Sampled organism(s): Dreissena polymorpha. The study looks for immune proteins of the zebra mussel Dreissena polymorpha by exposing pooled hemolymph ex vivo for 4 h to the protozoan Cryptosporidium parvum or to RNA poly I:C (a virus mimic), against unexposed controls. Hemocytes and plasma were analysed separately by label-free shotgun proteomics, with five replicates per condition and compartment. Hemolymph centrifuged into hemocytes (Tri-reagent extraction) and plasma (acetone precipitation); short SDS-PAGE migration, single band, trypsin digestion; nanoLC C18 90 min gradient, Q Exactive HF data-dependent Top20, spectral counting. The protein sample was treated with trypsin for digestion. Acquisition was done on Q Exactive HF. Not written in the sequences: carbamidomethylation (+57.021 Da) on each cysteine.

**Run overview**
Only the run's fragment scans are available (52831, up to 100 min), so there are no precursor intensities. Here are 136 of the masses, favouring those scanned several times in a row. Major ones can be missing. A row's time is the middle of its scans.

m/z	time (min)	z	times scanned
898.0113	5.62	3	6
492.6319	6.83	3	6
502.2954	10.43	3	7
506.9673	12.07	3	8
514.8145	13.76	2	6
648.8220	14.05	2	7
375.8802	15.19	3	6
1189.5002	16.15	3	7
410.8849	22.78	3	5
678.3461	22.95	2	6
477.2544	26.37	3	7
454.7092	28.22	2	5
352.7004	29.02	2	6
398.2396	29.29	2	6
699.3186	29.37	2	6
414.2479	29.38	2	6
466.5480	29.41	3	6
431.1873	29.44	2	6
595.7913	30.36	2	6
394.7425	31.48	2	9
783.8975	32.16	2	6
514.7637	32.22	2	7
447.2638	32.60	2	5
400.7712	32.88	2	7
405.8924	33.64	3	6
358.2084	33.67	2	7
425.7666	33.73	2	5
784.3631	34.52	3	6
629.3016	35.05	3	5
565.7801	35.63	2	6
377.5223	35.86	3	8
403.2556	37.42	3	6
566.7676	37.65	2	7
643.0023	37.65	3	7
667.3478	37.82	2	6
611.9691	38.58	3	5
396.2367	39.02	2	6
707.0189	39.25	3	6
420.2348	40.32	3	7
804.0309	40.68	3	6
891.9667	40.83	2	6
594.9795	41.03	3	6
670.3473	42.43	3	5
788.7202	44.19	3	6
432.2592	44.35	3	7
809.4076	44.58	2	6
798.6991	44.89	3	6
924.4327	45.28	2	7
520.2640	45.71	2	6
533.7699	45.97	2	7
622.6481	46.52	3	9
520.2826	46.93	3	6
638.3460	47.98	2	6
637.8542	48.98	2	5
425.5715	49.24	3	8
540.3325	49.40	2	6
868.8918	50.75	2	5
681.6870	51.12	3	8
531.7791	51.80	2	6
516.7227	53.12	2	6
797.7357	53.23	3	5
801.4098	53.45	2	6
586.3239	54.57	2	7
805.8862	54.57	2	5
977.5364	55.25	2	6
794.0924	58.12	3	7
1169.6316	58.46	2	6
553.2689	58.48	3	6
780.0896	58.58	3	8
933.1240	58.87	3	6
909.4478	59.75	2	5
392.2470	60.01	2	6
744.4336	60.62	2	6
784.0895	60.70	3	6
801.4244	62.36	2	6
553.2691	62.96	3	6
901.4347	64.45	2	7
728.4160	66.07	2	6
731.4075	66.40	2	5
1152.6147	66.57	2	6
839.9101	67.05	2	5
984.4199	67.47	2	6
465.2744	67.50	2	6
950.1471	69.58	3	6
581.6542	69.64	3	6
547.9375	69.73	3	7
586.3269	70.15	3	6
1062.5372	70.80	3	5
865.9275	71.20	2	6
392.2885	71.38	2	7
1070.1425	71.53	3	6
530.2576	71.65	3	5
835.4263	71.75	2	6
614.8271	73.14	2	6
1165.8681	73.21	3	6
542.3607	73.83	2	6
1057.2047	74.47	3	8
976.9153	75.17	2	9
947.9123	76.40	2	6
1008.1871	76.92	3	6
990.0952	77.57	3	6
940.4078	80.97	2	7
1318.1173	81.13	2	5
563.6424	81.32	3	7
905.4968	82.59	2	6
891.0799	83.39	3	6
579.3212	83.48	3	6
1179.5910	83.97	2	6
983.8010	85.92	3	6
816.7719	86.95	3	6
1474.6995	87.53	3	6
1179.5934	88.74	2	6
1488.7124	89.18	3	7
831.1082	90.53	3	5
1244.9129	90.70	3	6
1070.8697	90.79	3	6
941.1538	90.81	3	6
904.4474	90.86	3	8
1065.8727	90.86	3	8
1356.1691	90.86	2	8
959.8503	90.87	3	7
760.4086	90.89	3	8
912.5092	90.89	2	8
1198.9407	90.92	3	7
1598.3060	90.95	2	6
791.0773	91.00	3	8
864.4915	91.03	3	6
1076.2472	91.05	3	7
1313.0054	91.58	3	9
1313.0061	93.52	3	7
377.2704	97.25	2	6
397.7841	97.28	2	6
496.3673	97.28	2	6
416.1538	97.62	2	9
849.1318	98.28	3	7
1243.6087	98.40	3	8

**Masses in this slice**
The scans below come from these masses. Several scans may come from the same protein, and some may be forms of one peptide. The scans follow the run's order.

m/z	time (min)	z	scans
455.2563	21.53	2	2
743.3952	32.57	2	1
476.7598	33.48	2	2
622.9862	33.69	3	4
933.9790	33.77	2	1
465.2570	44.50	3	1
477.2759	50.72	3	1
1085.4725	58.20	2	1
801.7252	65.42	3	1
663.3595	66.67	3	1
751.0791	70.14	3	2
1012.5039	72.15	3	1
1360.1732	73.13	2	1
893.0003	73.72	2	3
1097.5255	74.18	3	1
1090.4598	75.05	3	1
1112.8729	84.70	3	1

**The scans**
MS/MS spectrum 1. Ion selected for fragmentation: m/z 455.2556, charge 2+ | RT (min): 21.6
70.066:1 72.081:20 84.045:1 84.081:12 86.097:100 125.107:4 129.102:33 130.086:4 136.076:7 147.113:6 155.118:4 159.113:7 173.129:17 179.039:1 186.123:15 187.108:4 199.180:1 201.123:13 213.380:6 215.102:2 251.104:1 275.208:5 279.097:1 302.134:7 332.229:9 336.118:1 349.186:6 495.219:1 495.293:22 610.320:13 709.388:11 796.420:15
Shortlist:
1) LSVDYGKK: very strong
From: Tubulin alpha chain (DPMN_058801, A0A9D4C2S2)
What each peak is: 72.081 (imm. V); 84.081 (imm. K-NH3); 86.097 (imm. L/I); 129.102 (y1-H2O); 130.086 (y1-NH3); 136.076 (imm. Y); 147.113 (y1); 159.113 (SV-CO internal); 173.129 (a2); 186.123 (GK internal); 187.108 (SV internal); 201.123 (b2); 215.102 (VD internal); 251.104 (DY-CO internal); 275.208 (y2); 279.097 (DY internal); 302.134 (SVD internal); 332.229 (y3); 336.118 (DYG internal); 349.186 (YGK internal); 495.293 (y4); 610.320 (y5); 709.388 (y6); 796.420 (y7)

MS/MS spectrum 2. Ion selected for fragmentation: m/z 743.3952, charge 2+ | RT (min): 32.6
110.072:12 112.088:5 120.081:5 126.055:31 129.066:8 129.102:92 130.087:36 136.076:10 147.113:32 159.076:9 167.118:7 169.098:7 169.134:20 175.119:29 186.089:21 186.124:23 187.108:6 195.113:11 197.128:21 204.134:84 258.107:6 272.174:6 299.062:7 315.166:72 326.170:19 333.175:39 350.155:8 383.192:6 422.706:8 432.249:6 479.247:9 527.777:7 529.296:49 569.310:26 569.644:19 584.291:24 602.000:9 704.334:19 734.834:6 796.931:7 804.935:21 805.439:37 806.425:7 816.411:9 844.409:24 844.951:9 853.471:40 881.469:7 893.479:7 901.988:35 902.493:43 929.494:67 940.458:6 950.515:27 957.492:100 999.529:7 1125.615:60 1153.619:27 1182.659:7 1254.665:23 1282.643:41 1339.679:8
Shortlist:
1) ANNQRPYLPVEGK: very strong
From: Uncharacterized protein (DPMN_099625, A0A9D4LFZ0)
What each peak is: 112.088 (imm. R-NH3); 129.102 (y1-H2O); 130.087 (y1-NH3); 136.076 (imm. Y); 147.113 (y1); 169.134 (PV-CO internal); 186.089 (b2); 186.124 (y2-H2O); 187.108 (y2-NH3); 197.128 (PV internal); 204.134 (y2); 315.166 (y3-H2O); 326.170 (PVE internal); 333.175 (y3); 383.192 (PVEG internal); 422.706 (b7++); 432.249 (y4); 479.247 (b8++); 527.777 (b9++); 529.296 (y5); 584.291 (b5); 805.439 (y7); 816.411 (a7); 844.409 (b7); 902.493 (y8); 929.494 (a8); 940.458 (b8-NH3); 957.492 (b8); 1125.615 (a10); 1153.619 (b10); 1254.665 (a11); 1282.643 (b11); 1339.679 (b12)

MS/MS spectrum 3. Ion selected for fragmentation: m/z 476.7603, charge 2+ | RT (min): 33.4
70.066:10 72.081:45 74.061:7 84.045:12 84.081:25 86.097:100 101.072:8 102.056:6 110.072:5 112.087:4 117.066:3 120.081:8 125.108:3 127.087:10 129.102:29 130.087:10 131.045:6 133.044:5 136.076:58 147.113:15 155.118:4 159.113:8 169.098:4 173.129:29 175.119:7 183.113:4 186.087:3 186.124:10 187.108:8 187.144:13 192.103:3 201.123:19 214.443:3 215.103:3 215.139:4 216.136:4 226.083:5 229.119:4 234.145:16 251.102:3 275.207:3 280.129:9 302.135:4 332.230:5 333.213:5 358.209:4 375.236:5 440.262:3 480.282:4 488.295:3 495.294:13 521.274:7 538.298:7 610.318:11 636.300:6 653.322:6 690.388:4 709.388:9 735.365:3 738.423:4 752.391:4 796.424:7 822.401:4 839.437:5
Against scan 1, this peptide measures about 43.01 Da heavier. Shared peaks include that scan's b2 and y1. Shifted by that mass: that scan's y3 to 375.236, y4 to 538.298, y5 to 653.322, y6 to 752.391, y7 to 839.437.
Shortlist:
1) LSVDYGK[Carbamyl]K: moderate
From: Tubulin alpha chain (DPMN_058801, A0A9D4C2S2), if the peptide is right
What each peak is: 72.081 (imm. V); 84.081 (imm. K-NH3); 86.097 (imm. L/I); 129.102 (y1-H2O); 130.087 (y1-NH3); 136.076 (imm. Y); 147.113 (y1); 159.113 (SV-CO internal); 169.098 (SV-H2O internal); 173.129 (a2); 183.113 (b2-H2O); 187.108 (SV internal); 201.123 (b2); 215.103 (VD internal); 302.135 (SVD internal); 358.209 (y3-NH3); 375.236 (y3); 521.274 (y4-NH3); 538.298 (y4); 636.300 (y5-NH3); 653.322 (y5); 735.365 (y6-NH3); 752.391 (y6); 822.401 (y7-NH3); 839.437 (y7)

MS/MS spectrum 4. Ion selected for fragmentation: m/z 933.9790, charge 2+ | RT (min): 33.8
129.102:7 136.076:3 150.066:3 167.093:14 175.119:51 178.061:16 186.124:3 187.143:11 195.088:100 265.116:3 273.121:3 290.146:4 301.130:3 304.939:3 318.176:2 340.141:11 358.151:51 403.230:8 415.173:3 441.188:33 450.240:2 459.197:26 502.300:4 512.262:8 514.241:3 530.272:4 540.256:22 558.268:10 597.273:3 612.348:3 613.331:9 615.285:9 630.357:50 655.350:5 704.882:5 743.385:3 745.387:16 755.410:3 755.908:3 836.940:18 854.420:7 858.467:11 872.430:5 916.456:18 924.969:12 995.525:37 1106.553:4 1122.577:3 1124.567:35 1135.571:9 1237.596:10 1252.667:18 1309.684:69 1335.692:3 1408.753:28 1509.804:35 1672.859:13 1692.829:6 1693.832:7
Shortlist:
1) GHYTVGKEHIDQVLDR: very strong
From: Tubulin alpha chain (DPMN_058801, A0A9D4C2S2)
What each peak is: 136.076 (imm. Y); 167.093 (a2); 175.119 (y1); 186.124 (GK internal); 195.088 (b2); 265.116 (YT internal); 273.121 (y2-NH3); 290.146 (y2); 301.130 (HY internal); 340.141 (b3-H2O); 358.151 (b3); 403.230 (y3); 441.188 (b4-H2O); 459.197 (b4); 502.300 (y4); 530.272 (a5); 540.256 (b5-H2O); 558.268 (b5); 597.273 (b6-H2O); 612.348 (y5-H2O); 613.331 (y5-NH3); 615.285 (b6); 630.357 (y5); 655.350 (y11++); 704.882 (y12++); 743.385 (b7); 745.387 (y6); 755.410 (y13++); 755.908 (y13++ 13C); 836.940 (y14++); 854.420 (b8-H2O); 858.467 (y7); 872.430 (b8); 924.969 (precursor-H2O++); 995.525 (y8); 1106.553 (y9-H2O); 1122.577 (b10); 1124.567 (y9); 1237.596 (b11); 1252.667 (y10); 1309.684 (y11); 1408.753 (y12); 1509.804 (y13); 1672.859 (y14); 1692.829 (b15); 1693.832 (b15 13C)

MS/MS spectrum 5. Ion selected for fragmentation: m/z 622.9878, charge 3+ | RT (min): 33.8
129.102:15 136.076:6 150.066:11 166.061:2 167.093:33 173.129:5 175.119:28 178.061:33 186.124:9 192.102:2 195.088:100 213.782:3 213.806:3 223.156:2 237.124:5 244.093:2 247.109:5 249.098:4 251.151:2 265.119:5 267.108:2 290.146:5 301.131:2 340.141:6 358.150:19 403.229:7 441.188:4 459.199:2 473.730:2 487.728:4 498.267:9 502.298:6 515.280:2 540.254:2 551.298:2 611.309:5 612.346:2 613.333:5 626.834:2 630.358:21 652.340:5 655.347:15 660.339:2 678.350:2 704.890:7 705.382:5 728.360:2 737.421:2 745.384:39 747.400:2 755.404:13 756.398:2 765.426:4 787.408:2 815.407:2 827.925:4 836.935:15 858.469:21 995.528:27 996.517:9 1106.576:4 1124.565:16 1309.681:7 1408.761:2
Same neutral mass as scan 4, at another charge and at about the same time. The peaks in common include scan 4's y7, y8, y9, y11, y11++, y12, y13++ and y14++.
Shortlist:
1) GHYTVGKEHIDQVLDR: very strong
From: Tubulin alpha chain (DPMN_058801, A0A9D4C2S2)
What each peak is: 136.076 (imm. Y); 167.093 (a2); 175.119 (y1); 186.124 (GK internal); 195.088 (b2); 223.156 (HI-CO internal); 237.124 (YT-CO internal); 244.093 (DQ internal); 247.109 (YT-H2O internal); 249.098 (EH-H2O internal); 251.151 (HI internal); 265.119 (YT internal); 267.108 (EH internal); 290.146 (y2); 301.131 (HY internal); 340.141 (b3-H2O); 358.150 (b3); 403.229 (y3); 441.188 (b4-H2O); 459.199 (b4); 498.267 (y8++); 502.298 (y4); 540.254 (b5-H2O); 612.346 (y5-H2O); 613.333 (y5-NH3); 626.834 (y10++); 630.358 (y5); 655.347 (y11++); 728.360 (y6-NH3); 745.384 (y6); 755.404 (y13++); 827.925 (y14-H2O++); 836.935 (y14++); 858.469 (y7); 995.528 (y8); 1124.565 (y9); 1309.681 (y11); 1408.761 (y12)

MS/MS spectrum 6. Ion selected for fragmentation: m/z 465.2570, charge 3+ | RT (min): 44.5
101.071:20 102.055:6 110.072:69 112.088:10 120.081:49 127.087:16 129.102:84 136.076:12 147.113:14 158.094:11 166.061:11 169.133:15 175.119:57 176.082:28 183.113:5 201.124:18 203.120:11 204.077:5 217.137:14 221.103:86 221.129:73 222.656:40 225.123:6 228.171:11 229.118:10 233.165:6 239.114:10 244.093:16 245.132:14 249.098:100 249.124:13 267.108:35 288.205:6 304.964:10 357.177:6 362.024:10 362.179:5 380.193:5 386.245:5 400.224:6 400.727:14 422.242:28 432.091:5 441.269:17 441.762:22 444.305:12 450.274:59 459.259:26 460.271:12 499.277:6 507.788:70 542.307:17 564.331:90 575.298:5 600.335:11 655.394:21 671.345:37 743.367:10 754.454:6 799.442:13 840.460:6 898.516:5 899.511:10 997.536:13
Shortlist:
1) EHIDQVLDRIR: very strong
From: Tubulin alpha chain (DPMN_058801, A0A9D4C2S2)
What each peak is: 101.071 (imm. Q); 102.055 (a1); 110.072 (imm. H); 112.088 (imm. R-NH3); 158.094 (y1-NH3); 175.119 (y1); 201.124 (ID-CO internal); 222.656 (y3++); 229.118 (ID internal); 239.114 (a2); 244.093 (DQ internal); 249.098 (b2-H2O); 267.108 (b2); 288.205 (y2); 357.177 (IDQ internal); 362.179 (b3-H2O); 380.193 (b3); 386.245 (y6++); 422.242 (y10+++); 441.269 (y7-H2O++); 441.762 (y7-NH3++); 444.305 (y3); 450.274 (y7++); 499.277 (y8-NH3++); 507.788 (y8++); 542.307 (y4-NH3); 564.331 (y9++); 655.394 (y5-NH3); 754.454 (y6-NH3); 997.536 (y8-NH3)

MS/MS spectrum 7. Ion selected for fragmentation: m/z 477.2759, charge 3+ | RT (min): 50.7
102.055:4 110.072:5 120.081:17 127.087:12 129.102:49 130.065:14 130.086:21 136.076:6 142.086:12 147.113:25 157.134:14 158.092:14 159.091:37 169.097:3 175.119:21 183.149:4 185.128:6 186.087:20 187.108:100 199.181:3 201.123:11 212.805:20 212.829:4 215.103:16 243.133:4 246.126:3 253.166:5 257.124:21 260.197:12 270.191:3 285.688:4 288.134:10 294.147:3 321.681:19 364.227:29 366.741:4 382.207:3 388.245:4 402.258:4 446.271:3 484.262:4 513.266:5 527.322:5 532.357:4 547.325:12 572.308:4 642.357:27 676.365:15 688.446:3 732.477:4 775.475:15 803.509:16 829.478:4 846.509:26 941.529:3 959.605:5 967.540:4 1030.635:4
Shortlist:
1) DVNAAIASIKTK[Carbamyl]R: very weak
2) DVNAAIASIK[Carbamyl]TKR: very weak
From: Tubulin alpha chain (DPMN_058801, A0A9D4C2S2), if the peptide is right
What each peak is for the leading candidate: 158.092 (y1-NH3); 175.119 (y1); 187.108 (a2); 215.103 (b2); 257.124 (NAA internal); 388.245 (y6++); 688.446 (y5); 775.475 (y6); 829.478 (y7-NH3); 846.509 (y7); 959.605 (y8); 1030.635 (y9)

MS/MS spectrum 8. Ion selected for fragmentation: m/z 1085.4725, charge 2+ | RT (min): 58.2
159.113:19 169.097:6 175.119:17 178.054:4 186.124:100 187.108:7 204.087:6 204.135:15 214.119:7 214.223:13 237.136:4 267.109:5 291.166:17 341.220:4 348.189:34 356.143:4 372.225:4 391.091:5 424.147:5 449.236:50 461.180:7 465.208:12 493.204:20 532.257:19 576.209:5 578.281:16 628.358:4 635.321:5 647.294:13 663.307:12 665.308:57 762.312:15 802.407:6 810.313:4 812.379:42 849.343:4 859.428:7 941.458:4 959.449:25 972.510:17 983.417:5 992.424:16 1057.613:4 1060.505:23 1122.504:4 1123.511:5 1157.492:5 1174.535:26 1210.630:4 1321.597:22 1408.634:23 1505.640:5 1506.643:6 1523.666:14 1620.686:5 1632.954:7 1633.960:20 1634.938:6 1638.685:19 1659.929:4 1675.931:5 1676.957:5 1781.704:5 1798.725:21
Shortlist:
1) SVGKCDDSFNTFFSETGSGK: very strong
From: Tubulin alpha chain (DPMN_058801, A0A9D4C2S2)
What each peak is: 159.113 (a2); 169.097 (b2-H2O); 186.124 (y2-H2O); 187.108 (b2); 204.135 (y2); 291.166 (y3); 348.189 (y4); 372.225 (b4); 391.091 (CDD internal); 449.236 (y5); 461.180 (GKCD internal); 532.257 (b5); 578.281 (y6); 665.308 (y7); 762.312 (b7); 812.379 (y8); 849.343 (b8); 959.449 (y9); 983.417 (y18-H2O++); 992.424 (y18++); 1060.505 (y10); 1174.535 (y11); 1321.597 (y12); 1408.634 (y13); 1505.640 (b13); 1506.643 (y14-NH3); 1523.666 (y14); 1620.686 (y15-H2O); 1638.685 (y15); 1781.704 (y16-NH3); 1798.725 (y16)

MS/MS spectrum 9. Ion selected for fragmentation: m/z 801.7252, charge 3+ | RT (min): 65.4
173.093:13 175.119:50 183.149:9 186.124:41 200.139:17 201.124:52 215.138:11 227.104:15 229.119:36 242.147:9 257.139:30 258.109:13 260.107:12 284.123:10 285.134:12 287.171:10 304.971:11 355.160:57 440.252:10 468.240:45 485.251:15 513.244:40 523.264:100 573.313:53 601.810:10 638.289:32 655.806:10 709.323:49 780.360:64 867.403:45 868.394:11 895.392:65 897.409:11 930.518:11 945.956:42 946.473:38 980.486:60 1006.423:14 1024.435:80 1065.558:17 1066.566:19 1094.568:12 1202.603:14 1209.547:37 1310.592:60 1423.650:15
Shortlist:
1) DLFHPEQLITGKEDAAN[Deamidated]NYAR: strong
From: Tubulin alpha chain (DPMN_058801, A0A9D4C2S2)
What each peak is: 175.119 (y1); 186.124 (GK internal); 201.124 (a2); 215.138 (IT internal); 227.104 (PE internal); 229.119 (b2); 257.139 (FH-CO internal); 258.109 (EQ internal); 285.134 (FH internal); 287.171 (TGK internal); 355.160 (PEQ internal); 485.251 (a4); 513.244 (b4); 523.264 (y4); 638.289 (y5); 655.806 (y12++); 709.323 (y6); 780.360 (y7); 867.403 (b7); 895.392 (y8); 945.956 (y17++); 980.486 (b8); 1006.423 (y9-H2O); 1024.435 (y9); 1209.547 (y11); 1310.592 (y12)

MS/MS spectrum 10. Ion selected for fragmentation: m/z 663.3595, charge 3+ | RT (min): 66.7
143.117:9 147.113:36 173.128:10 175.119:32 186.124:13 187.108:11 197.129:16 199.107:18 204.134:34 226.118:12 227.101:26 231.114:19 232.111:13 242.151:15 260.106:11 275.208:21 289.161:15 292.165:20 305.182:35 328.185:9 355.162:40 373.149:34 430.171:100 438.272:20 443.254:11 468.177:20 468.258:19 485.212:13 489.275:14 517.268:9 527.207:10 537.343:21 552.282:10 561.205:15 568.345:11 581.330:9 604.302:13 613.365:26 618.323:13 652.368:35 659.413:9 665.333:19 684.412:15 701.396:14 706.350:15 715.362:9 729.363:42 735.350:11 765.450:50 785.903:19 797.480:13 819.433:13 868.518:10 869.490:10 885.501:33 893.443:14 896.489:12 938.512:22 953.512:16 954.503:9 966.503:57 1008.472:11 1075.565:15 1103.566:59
Shortlist:
1) TGIYRDLFHPEQLITGK: very strong
From: Tubulin alpha chain (DPMN_058801, A0A9D4C2S2)
What each peak is: 147.113 (y1); 186.124 (y2-H2O); 187.108 (y2-NH3); 204.134 (y2); 305.182 (y3); 355.162 (PEQ internal); 443.254 (y8++); 552.282 (b9++); 581.330 (PEQLI internal); 659.413 (y6); 665.333 (b11++); 706.350 (b6); 729.363 (b12++); 785.903 (b13++); 819.433 (b7); 885.501 (y8); 938.512 (a8); 966.503 (b8); 1075.565 (a9); 1103.566 (b9)

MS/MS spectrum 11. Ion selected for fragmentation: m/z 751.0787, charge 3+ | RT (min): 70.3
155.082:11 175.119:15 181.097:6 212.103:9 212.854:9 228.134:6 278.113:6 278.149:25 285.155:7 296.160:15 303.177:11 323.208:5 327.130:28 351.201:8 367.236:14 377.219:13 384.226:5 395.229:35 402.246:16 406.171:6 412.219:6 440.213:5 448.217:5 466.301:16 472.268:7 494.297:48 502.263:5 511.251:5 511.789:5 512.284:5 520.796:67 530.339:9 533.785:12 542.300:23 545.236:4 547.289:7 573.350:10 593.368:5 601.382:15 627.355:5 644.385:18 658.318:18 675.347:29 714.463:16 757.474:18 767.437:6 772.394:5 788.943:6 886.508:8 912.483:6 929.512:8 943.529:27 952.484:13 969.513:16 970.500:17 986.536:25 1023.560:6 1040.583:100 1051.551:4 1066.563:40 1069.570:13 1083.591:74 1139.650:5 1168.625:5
Shortlist:
1) VGINYQPPTVVPGGDLAK[Carbamyl]VQR: strong
From: Tubulin alpha chain (DPMN_058801, A0A9D4C2S2)
What each peak is: 155.082 (PG internal); 175.119 (y1); 212.103 (PGG internal); 228.134 (IN internal); 278.113 (NY internal); 278.149 (PPT-H2O internal); 285.155 (GIN internal); 296.160 (PPT internal); 303.177 (y2); 327.130 (PGGD internal); 384.226 (b4); 395.229 (PPTV internal); 402.246 (y3); 406.171 (NYQ internal); 440.213 (PGGDL internal); 448.217 (GINY internal); 494.297 (PPTVV internal); 511.251 (PGGDLA internal); 533.785 (y10-NH3++); 542.300 (y10++); 547.289 (b5); 573.350 (y4); 627.355 (y5-NH3); 644.385 (y5); 658.318 (b6-NH3); 675.347 (b6); 757.474 (y6); 772.394 (b7); 788.943 (y15++); 912.483 (y8-NH3); 929.512 (y8); 952.484 (b9-H2O); 969.513 (y9-NH3); 970.500 (b9); 986.536 (y9); 1051.551 (b10-H2O); 1066.563 (y10-NH3); 1069.570 (b10); 1083.591 (y10); 1168.625 (b11)

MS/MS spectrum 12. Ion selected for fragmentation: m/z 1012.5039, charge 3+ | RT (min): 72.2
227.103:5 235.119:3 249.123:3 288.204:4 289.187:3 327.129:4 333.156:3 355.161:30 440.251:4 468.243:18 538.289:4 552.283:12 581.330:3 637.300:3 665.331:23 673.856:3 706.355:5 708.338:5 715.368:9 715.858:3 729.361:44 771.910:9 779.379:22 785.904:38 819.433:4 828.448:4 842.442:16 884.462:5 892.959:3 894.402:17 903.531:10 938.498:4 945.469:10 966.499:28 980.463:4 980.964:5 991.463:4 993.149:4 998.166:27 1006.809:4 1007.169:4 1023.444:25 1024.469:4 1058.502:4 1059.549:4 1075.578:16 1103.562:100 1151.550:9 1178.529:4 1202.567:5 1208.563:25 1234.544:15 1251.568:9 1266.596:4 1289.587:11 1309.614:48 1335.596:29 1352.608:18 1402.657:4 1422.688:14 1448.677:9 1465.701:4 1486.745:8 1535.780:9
Against scan 10, the neutral mass is about 1047.43 Da heavier. The peaks in common include scan 10's b6, b7, b8, b9, b9++, b11++, b12++ and b13++. Moved by the same mass: that scan's y2 to 1251.568 (y11 here), y3 to 1352.608 (y12 here).
Shortlist:
1) TGIYRDLFHPEQLITGK[Carbamyl]EDAANNYAR: strong
From: Tubulin alpha chain (DPMN_058801, A0A9D4C2S2)
What each peak is: 227.103 (PE internal); 235.119 (HP internal); 355.161 (PEQ internal); 468.243 (PEQL internal); 552.283 (b9++); 581.330 (PEQLI internal); 637.300 (y5); 665.331 (b11++); 706.355 (b6); 708.338 (y6); 729.361 (b12++); 779.379 (y7); 785.904 (b13++); 819.433 (b7); 842.442 (b14++); 884.462 (b15-NH3++); 892.959 (b15++); 894.402 (y8); 966.499 (b8); 1023.444 (y9); 1103.562 (b9); 1234.544 (y11-NH3); 1251.568 (y11); 1335.596 (y12-NH3); 1352.608 (y12); 1422.688 (b25-NH3++); 1448.677 (y13-NH3); 1465.701 (y13)

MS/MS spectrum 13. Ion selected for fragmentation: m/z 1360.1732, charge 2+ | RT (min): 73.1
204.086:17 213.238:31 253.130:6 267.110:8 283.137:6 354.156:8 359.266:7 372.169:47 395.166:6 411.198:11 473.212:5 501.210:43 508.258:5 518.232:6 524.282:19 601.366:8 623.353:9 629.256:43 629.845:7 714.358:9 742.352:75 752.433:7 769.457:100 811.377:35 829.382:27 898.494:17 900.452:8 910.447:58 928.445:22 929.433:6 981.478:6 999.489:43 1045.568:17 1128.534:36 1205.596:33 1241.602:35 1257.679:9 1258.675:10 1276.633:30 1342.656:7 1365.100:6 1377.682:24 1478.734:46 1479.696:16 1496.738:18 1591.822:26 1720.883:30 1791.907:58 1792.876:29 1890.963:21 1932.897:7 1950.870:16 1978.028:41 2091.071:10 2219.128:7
Shortlist:
1) AYHEQLSVAEITTACFEPANQLVK: very strong
From: Tubulin alpha chain (DPMN_058801, A0A9D4C2S2)
What each peak is: 267.110 (HE internal); 354.156 (b3-H2O); 359.266 (y3); 372.169 (b3); 395.166 (HEQ internal); 411.198 (PANQ internal); 473.212 (a4); 501.210 (b4); 524.282 (PANQL internal); 601.366 (y5); 623.353 (PANQLV internal); 629.256 (b5); 714.358 (a6); 742.352 (b6); 752.433 (y7-NH3); 769.457 (y7); 811.377 (b7-H2O); 829.382 (b7); 898.494 (y8); 900.452 (a8); 910.447 (b8-H2O); 928.445 (b8); 981.478 (b9-H2O); 999.489 (b9); 1045.568 (y9); 1128.534 (b10); 1205.596 (y10); 1241.602 (b11); 1276.633 (y11); 1342.656 (b12); 1377.682 (y12); 1478.734 (y13); 1496.738 (b14-H2O); 1591.822 (y14); 1720.883 (y15); 1791.907 (y16); 1890.963 (y17); 1932.897 (b17-H2O); 1950.870 (b17); 1978.028 (y18); 2091.071 (y19); 2219.128 (y20)

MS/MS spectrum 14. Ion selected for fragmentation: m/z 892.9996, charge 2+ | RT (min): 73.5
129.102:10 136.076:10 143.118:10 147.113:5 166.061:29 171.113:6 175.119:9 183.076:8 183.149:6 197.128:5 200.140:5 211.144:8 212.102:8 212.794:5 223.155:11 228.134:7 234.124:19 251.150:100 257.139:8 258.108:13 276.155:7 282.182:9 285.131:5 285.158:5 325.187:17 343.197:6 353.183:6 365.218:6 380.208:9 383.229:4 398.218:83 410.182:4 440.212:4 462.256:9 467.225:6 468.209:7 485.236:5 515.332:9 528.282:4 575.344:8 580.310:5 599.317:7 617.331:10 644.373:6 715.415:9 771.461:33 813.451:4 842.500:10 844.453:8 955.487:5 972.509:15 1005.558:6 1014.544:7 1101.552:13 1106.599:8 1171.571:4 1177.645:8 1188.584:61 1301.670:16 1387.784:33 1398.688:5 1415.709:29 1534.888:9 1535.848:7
Shortlist:
1) IHFPLATYAPVISVEK: very strong
From: Tubulin alpha chain (DPMN_058801, A0A9D4C2S2)
What each peak is: 129.102 (y1-H2O); 136.076 (imm. Y); 147.113 (y1); 183.149 (PL-CO internal); 197.128 (PV internal); 211.144 (PL internal); 223.155 (a2); 251.150 (b2); 276.155 (y2); 282.182 (PLA internal); 380.208 (b3-H2O); 383.229 (PLAT internal); 398.218 (b3); 462.256 (y4); 575.344 (y5); 617.331 (PLATYA internal); 771.461 (y7); 842.500 (y8); 1005.558 (y9); 1014.544 (b9); 1106.599 (y10); 1177.645 (y11); 1387.784 (y13)

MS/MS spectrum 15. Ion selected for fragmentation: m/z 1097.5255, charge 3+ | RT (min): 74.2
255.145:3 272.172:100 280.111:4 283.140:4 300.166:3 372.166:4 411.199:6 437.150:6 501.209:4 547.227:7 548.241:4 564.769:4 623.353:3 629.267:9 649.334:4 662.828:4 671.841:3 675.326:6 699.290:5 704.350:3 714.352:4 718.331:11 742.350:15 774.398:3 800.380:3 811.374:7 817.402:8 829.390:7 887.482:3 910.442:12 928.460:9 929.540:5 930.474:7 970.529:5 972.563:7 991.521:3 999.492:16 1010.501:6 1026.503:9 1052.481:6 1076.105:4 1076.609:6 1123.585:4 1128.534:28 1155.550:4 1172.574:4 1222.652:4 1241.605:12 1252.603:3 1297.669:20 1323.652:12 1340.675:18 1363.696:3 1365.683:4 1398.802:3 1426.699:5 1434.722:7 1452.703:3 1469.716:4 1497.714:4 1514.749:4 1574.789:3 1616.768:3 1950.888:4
Relative to scan 13, this peptide measures about 571.22 Da heavier. The peaks in common include that scan's b5, b6, b7, b8, b9, b10, b11 and b17. Moved by the same mass: that scan's y3 to 930.474 (y7 here), y5 to 1172.574 (y9 here), y7 to 1340.675 (y11 here), y8 to 1469.716 (y12 here), y9 to 1616.768 (y13 here).
Shortlist:
1) AYHEQLSVAEITTACFEPANQLVK[Carbamyl]CDPR: strong
From: Tubulin alpha chain (DPMN_058801, A0A9D4C2S2)
What each peak is: 255.145 (y2-NH3); 272.172 (y2); 283.140 (PAN internal); 372.166 (b3); 411.199 (PANQ internal); 437.150 (CFE internal); 501.209 (b4); 547.227 (y4); 564.769 (b10++); 623.353 (PANQLV internal); 629.267 (b5); 662.828 (b12-H2O++); 671.841 (b12++); 714.352 (a6); 718.331 (y5); 742.350 (b6); 800.380 (y6-NH3); 811.374 (b7-H2O); 817.402 (y6); 829.390 (b7); 910.442 (b8-H2O); 928.460 (b8); 930.474 (y7); 999.492 (b9); 1128.534 (b10); 1155.550 (y9-NH3); 1172.574 (y9); 1241.605 (b11); 1323.652 (y11-NH3); 1340.675 (y11); 1426.699 (b13-NH3); 1452.703 (b25++); 1469.716 (y12); 1497.714 (b14-NH3); 1514.749 (b14); 1616.768 (y13); 1950.888 (b17)

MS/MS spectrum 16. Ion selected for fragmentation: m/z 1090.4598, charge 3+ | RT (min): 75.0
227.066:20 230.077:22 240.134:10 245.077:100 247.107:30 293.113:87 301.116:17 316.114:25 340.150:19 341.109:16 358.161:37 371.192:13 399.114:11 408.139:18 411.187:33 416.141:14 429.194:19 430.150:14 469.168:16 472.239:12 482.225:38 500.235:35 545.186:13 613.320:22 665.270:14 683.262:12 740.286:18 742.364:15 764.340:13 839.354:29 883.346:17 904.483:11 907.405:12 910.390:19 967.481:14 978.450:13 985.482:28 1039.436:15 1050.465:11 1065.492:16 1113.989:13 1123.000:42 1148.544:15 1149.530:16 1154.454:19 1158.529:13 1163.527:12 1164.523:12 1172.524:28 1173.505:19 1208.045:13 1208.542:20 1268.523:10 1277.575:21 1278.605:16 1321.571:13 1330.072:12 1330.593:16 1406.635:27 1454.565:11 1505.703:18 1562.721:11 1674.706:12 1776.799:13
Shortlist:
1) EDLAALEKDYEEVGVDTHDDVAEDNADEY: very strong
From: Tubulin alpha chain (DPMN_058801, A0A9D4C2S2)
What each peak is: 227.066 (b2-H2O); 230.077 (DN internal); 245.077 (b2); 293.113 (y2-H2O); 301.116 (DNA internal); 316.114 (AED internal); 340.150 (b3-H2O); 358.161 (b3); 371.192 (DLAA internal); 408.139 (y3-H2O); 411.187 (b4-H2O); 416.141 (DNAD internal); 429.194 (b4); 469.168 (DTHD internal); 472.239 (a5); 482.225 (b5-H2O); 500.235 (b5); 613.320 (b6); 742.364 (b7); 967.481 (b9-H2O); 985.482 (b9); 1065.492 (b19++); 1113.989 (b20-H2O++); 1123.000 (b20++); 1148.544 (b10); 1163.527 (b21-H2O++); 1172.524 (b21++); 1208.045 (b22++); 1208.542 (b22++ 13C); 1277.575 (b11); 1321.571 (b24-NH3++); 1330.072 (b24++); 1406.635 (b12); 1505.703 (b13); 1562.721 (b14); 1776.799 (b16)

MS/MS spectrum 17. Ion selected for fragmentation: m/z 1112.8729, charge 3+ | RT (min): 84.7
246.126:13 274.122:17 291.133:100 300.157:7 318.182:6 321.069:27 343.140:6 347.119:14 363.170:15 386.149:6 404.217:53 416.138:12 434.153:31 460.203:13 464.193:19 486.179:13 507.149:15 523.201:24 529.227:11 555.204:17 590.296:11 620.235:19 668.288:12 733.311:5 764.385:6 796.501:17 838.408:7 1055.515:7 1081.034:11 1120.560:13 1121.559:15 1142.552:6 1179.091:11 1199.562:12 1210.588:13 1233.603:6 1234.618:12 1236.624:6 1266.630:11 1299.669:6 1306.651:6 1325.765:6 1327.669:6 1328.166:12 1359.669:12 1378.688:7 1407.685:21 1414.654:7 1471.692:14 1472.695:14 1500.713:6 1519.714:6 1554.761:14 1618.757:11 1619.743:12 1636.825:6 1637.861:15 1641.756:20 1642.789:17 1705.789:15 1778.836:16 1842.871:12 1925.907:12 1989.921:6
Shortlist:
1) IADGCTGLQGFLIFHSFGGGTGSGFSSLLM[Oxidation]ER selected as M+1: strong
From: Tubulin alpha chain (DPMN_058801, A0A9D4C2S2)
What each peak is: 300.157 (b3); 764.385 (y6); 1055.515 (y9); 1142.552 (y10); 1199.562 (y11); 1210.588 (y23++); 1233.603 (b12); 1236.624 (y12-CH4SO); 1327.669 (y26-CH4SO++); 1328.166 (y26-CH4SO++ 13C); 1359.669 (y26++); 1407.685 (y15-CH4SO); 1414.654 (y14); 1471.692 (y15); 1472.695 (y15 13C); 1554.761 (y16-CH4SO); 1618.757 (y16); 1705.789 (y17); 1842.871 (y18); 1925.907 (y19-CH4SO); 1989.921 (y19)

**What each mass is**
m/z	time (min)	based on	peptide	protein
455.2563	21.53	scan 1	LSVDYGKK	Tubulin alpha chain (A0A9D4C2S2)
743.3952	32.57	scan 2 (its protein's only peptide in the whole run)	ANNQRPYLPVEGK	Uncharacterized protein (A0A9D4LFZ0) (rests on one peptide)
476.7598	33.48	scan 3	LSVDYGK[Carbamyl]K (uncertain)	Tubulin alpha chain (A0A9D4C2S2), if the peptide is right
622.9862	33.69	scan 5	GHYTVGKEHIDQVLDR	Tubulin alpha chain (A0A9D4C2S2)
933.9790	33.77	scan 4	GHYTVGKEHIDQVLDR	Tubulin alpha chain (A0A9D4C2S2)
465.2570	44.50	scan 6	EHIDQVLDRIR	Tubulin alpha chain (A0A9D4C2S2)
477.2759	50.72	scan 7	DVNAAIASIKTK[Carbamyl]R (only a guess)	Tubulin alpha chain (A0A9D4C2S2), if the peptide is right
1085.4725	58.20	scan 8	SVGKCDDSFNTFFSETGSGK	Tubulin alpha chain (A0A9D4C2S2)
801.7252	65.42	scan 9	DLFHPEQLITGKEDAAN[Deamidated]NYAR	Tubulin alpha chain (A0A9D4C2S2)
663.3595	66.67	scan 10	TGIYRDLFHPEQLITGK	Tubulin alpha chain (A0A9D4C2S2)
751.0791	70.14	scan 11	VGINYQPPTVVPGGDLAK[Carbamyl]VQR	Tubulin alpha chain (A0A9D4C2S2)
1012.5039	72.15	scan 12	TGIYRDLFHPEQLITGK[Carbamyl]EDAANNYAR	Tubulin alpha chain (A0A9D4C2S2)
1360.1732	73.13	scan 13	AYHEQLSVAEITTACFEPANQLVK	Tubulin alpha chain (A0A9D4C2S2)
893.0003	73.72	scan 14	IHFPLATYAPVISVEK	Tubulin alpha chain (A0A9D4C2S2)
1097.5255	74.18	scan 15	AYHEQLSVAEITTACFEPANQLVK[Carbamyl]CDPR	Tubulin alpha chain (A0A9D4C2S2)
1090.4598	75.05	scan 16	EDLAALEKDYEEVGVDTHDDVAEDNADEY	Tubulin alpha chain (A0A9D4C2S2)
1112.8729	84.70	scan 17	IADGCTGLQGFLIFHSFGGGTGSGFSSLLM[Oxidation]ER selected as M+1	Tubulin alpha chain (A0A9D4C2S2)

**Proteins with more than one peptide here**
- Scans 1, 4, 5, 6, 8, 9, 10, 11, 12, 13, 14, 15, 16 and 17: 13 peptides of Tubulin alpha chain (DPMN_058801, A0A9D4C2S2). These scans cover residues 41-60, 80-123, 125-164, 265-308, 353-373 and 423-451 of its 451 residues. Scans 3 and 7 may belong here too.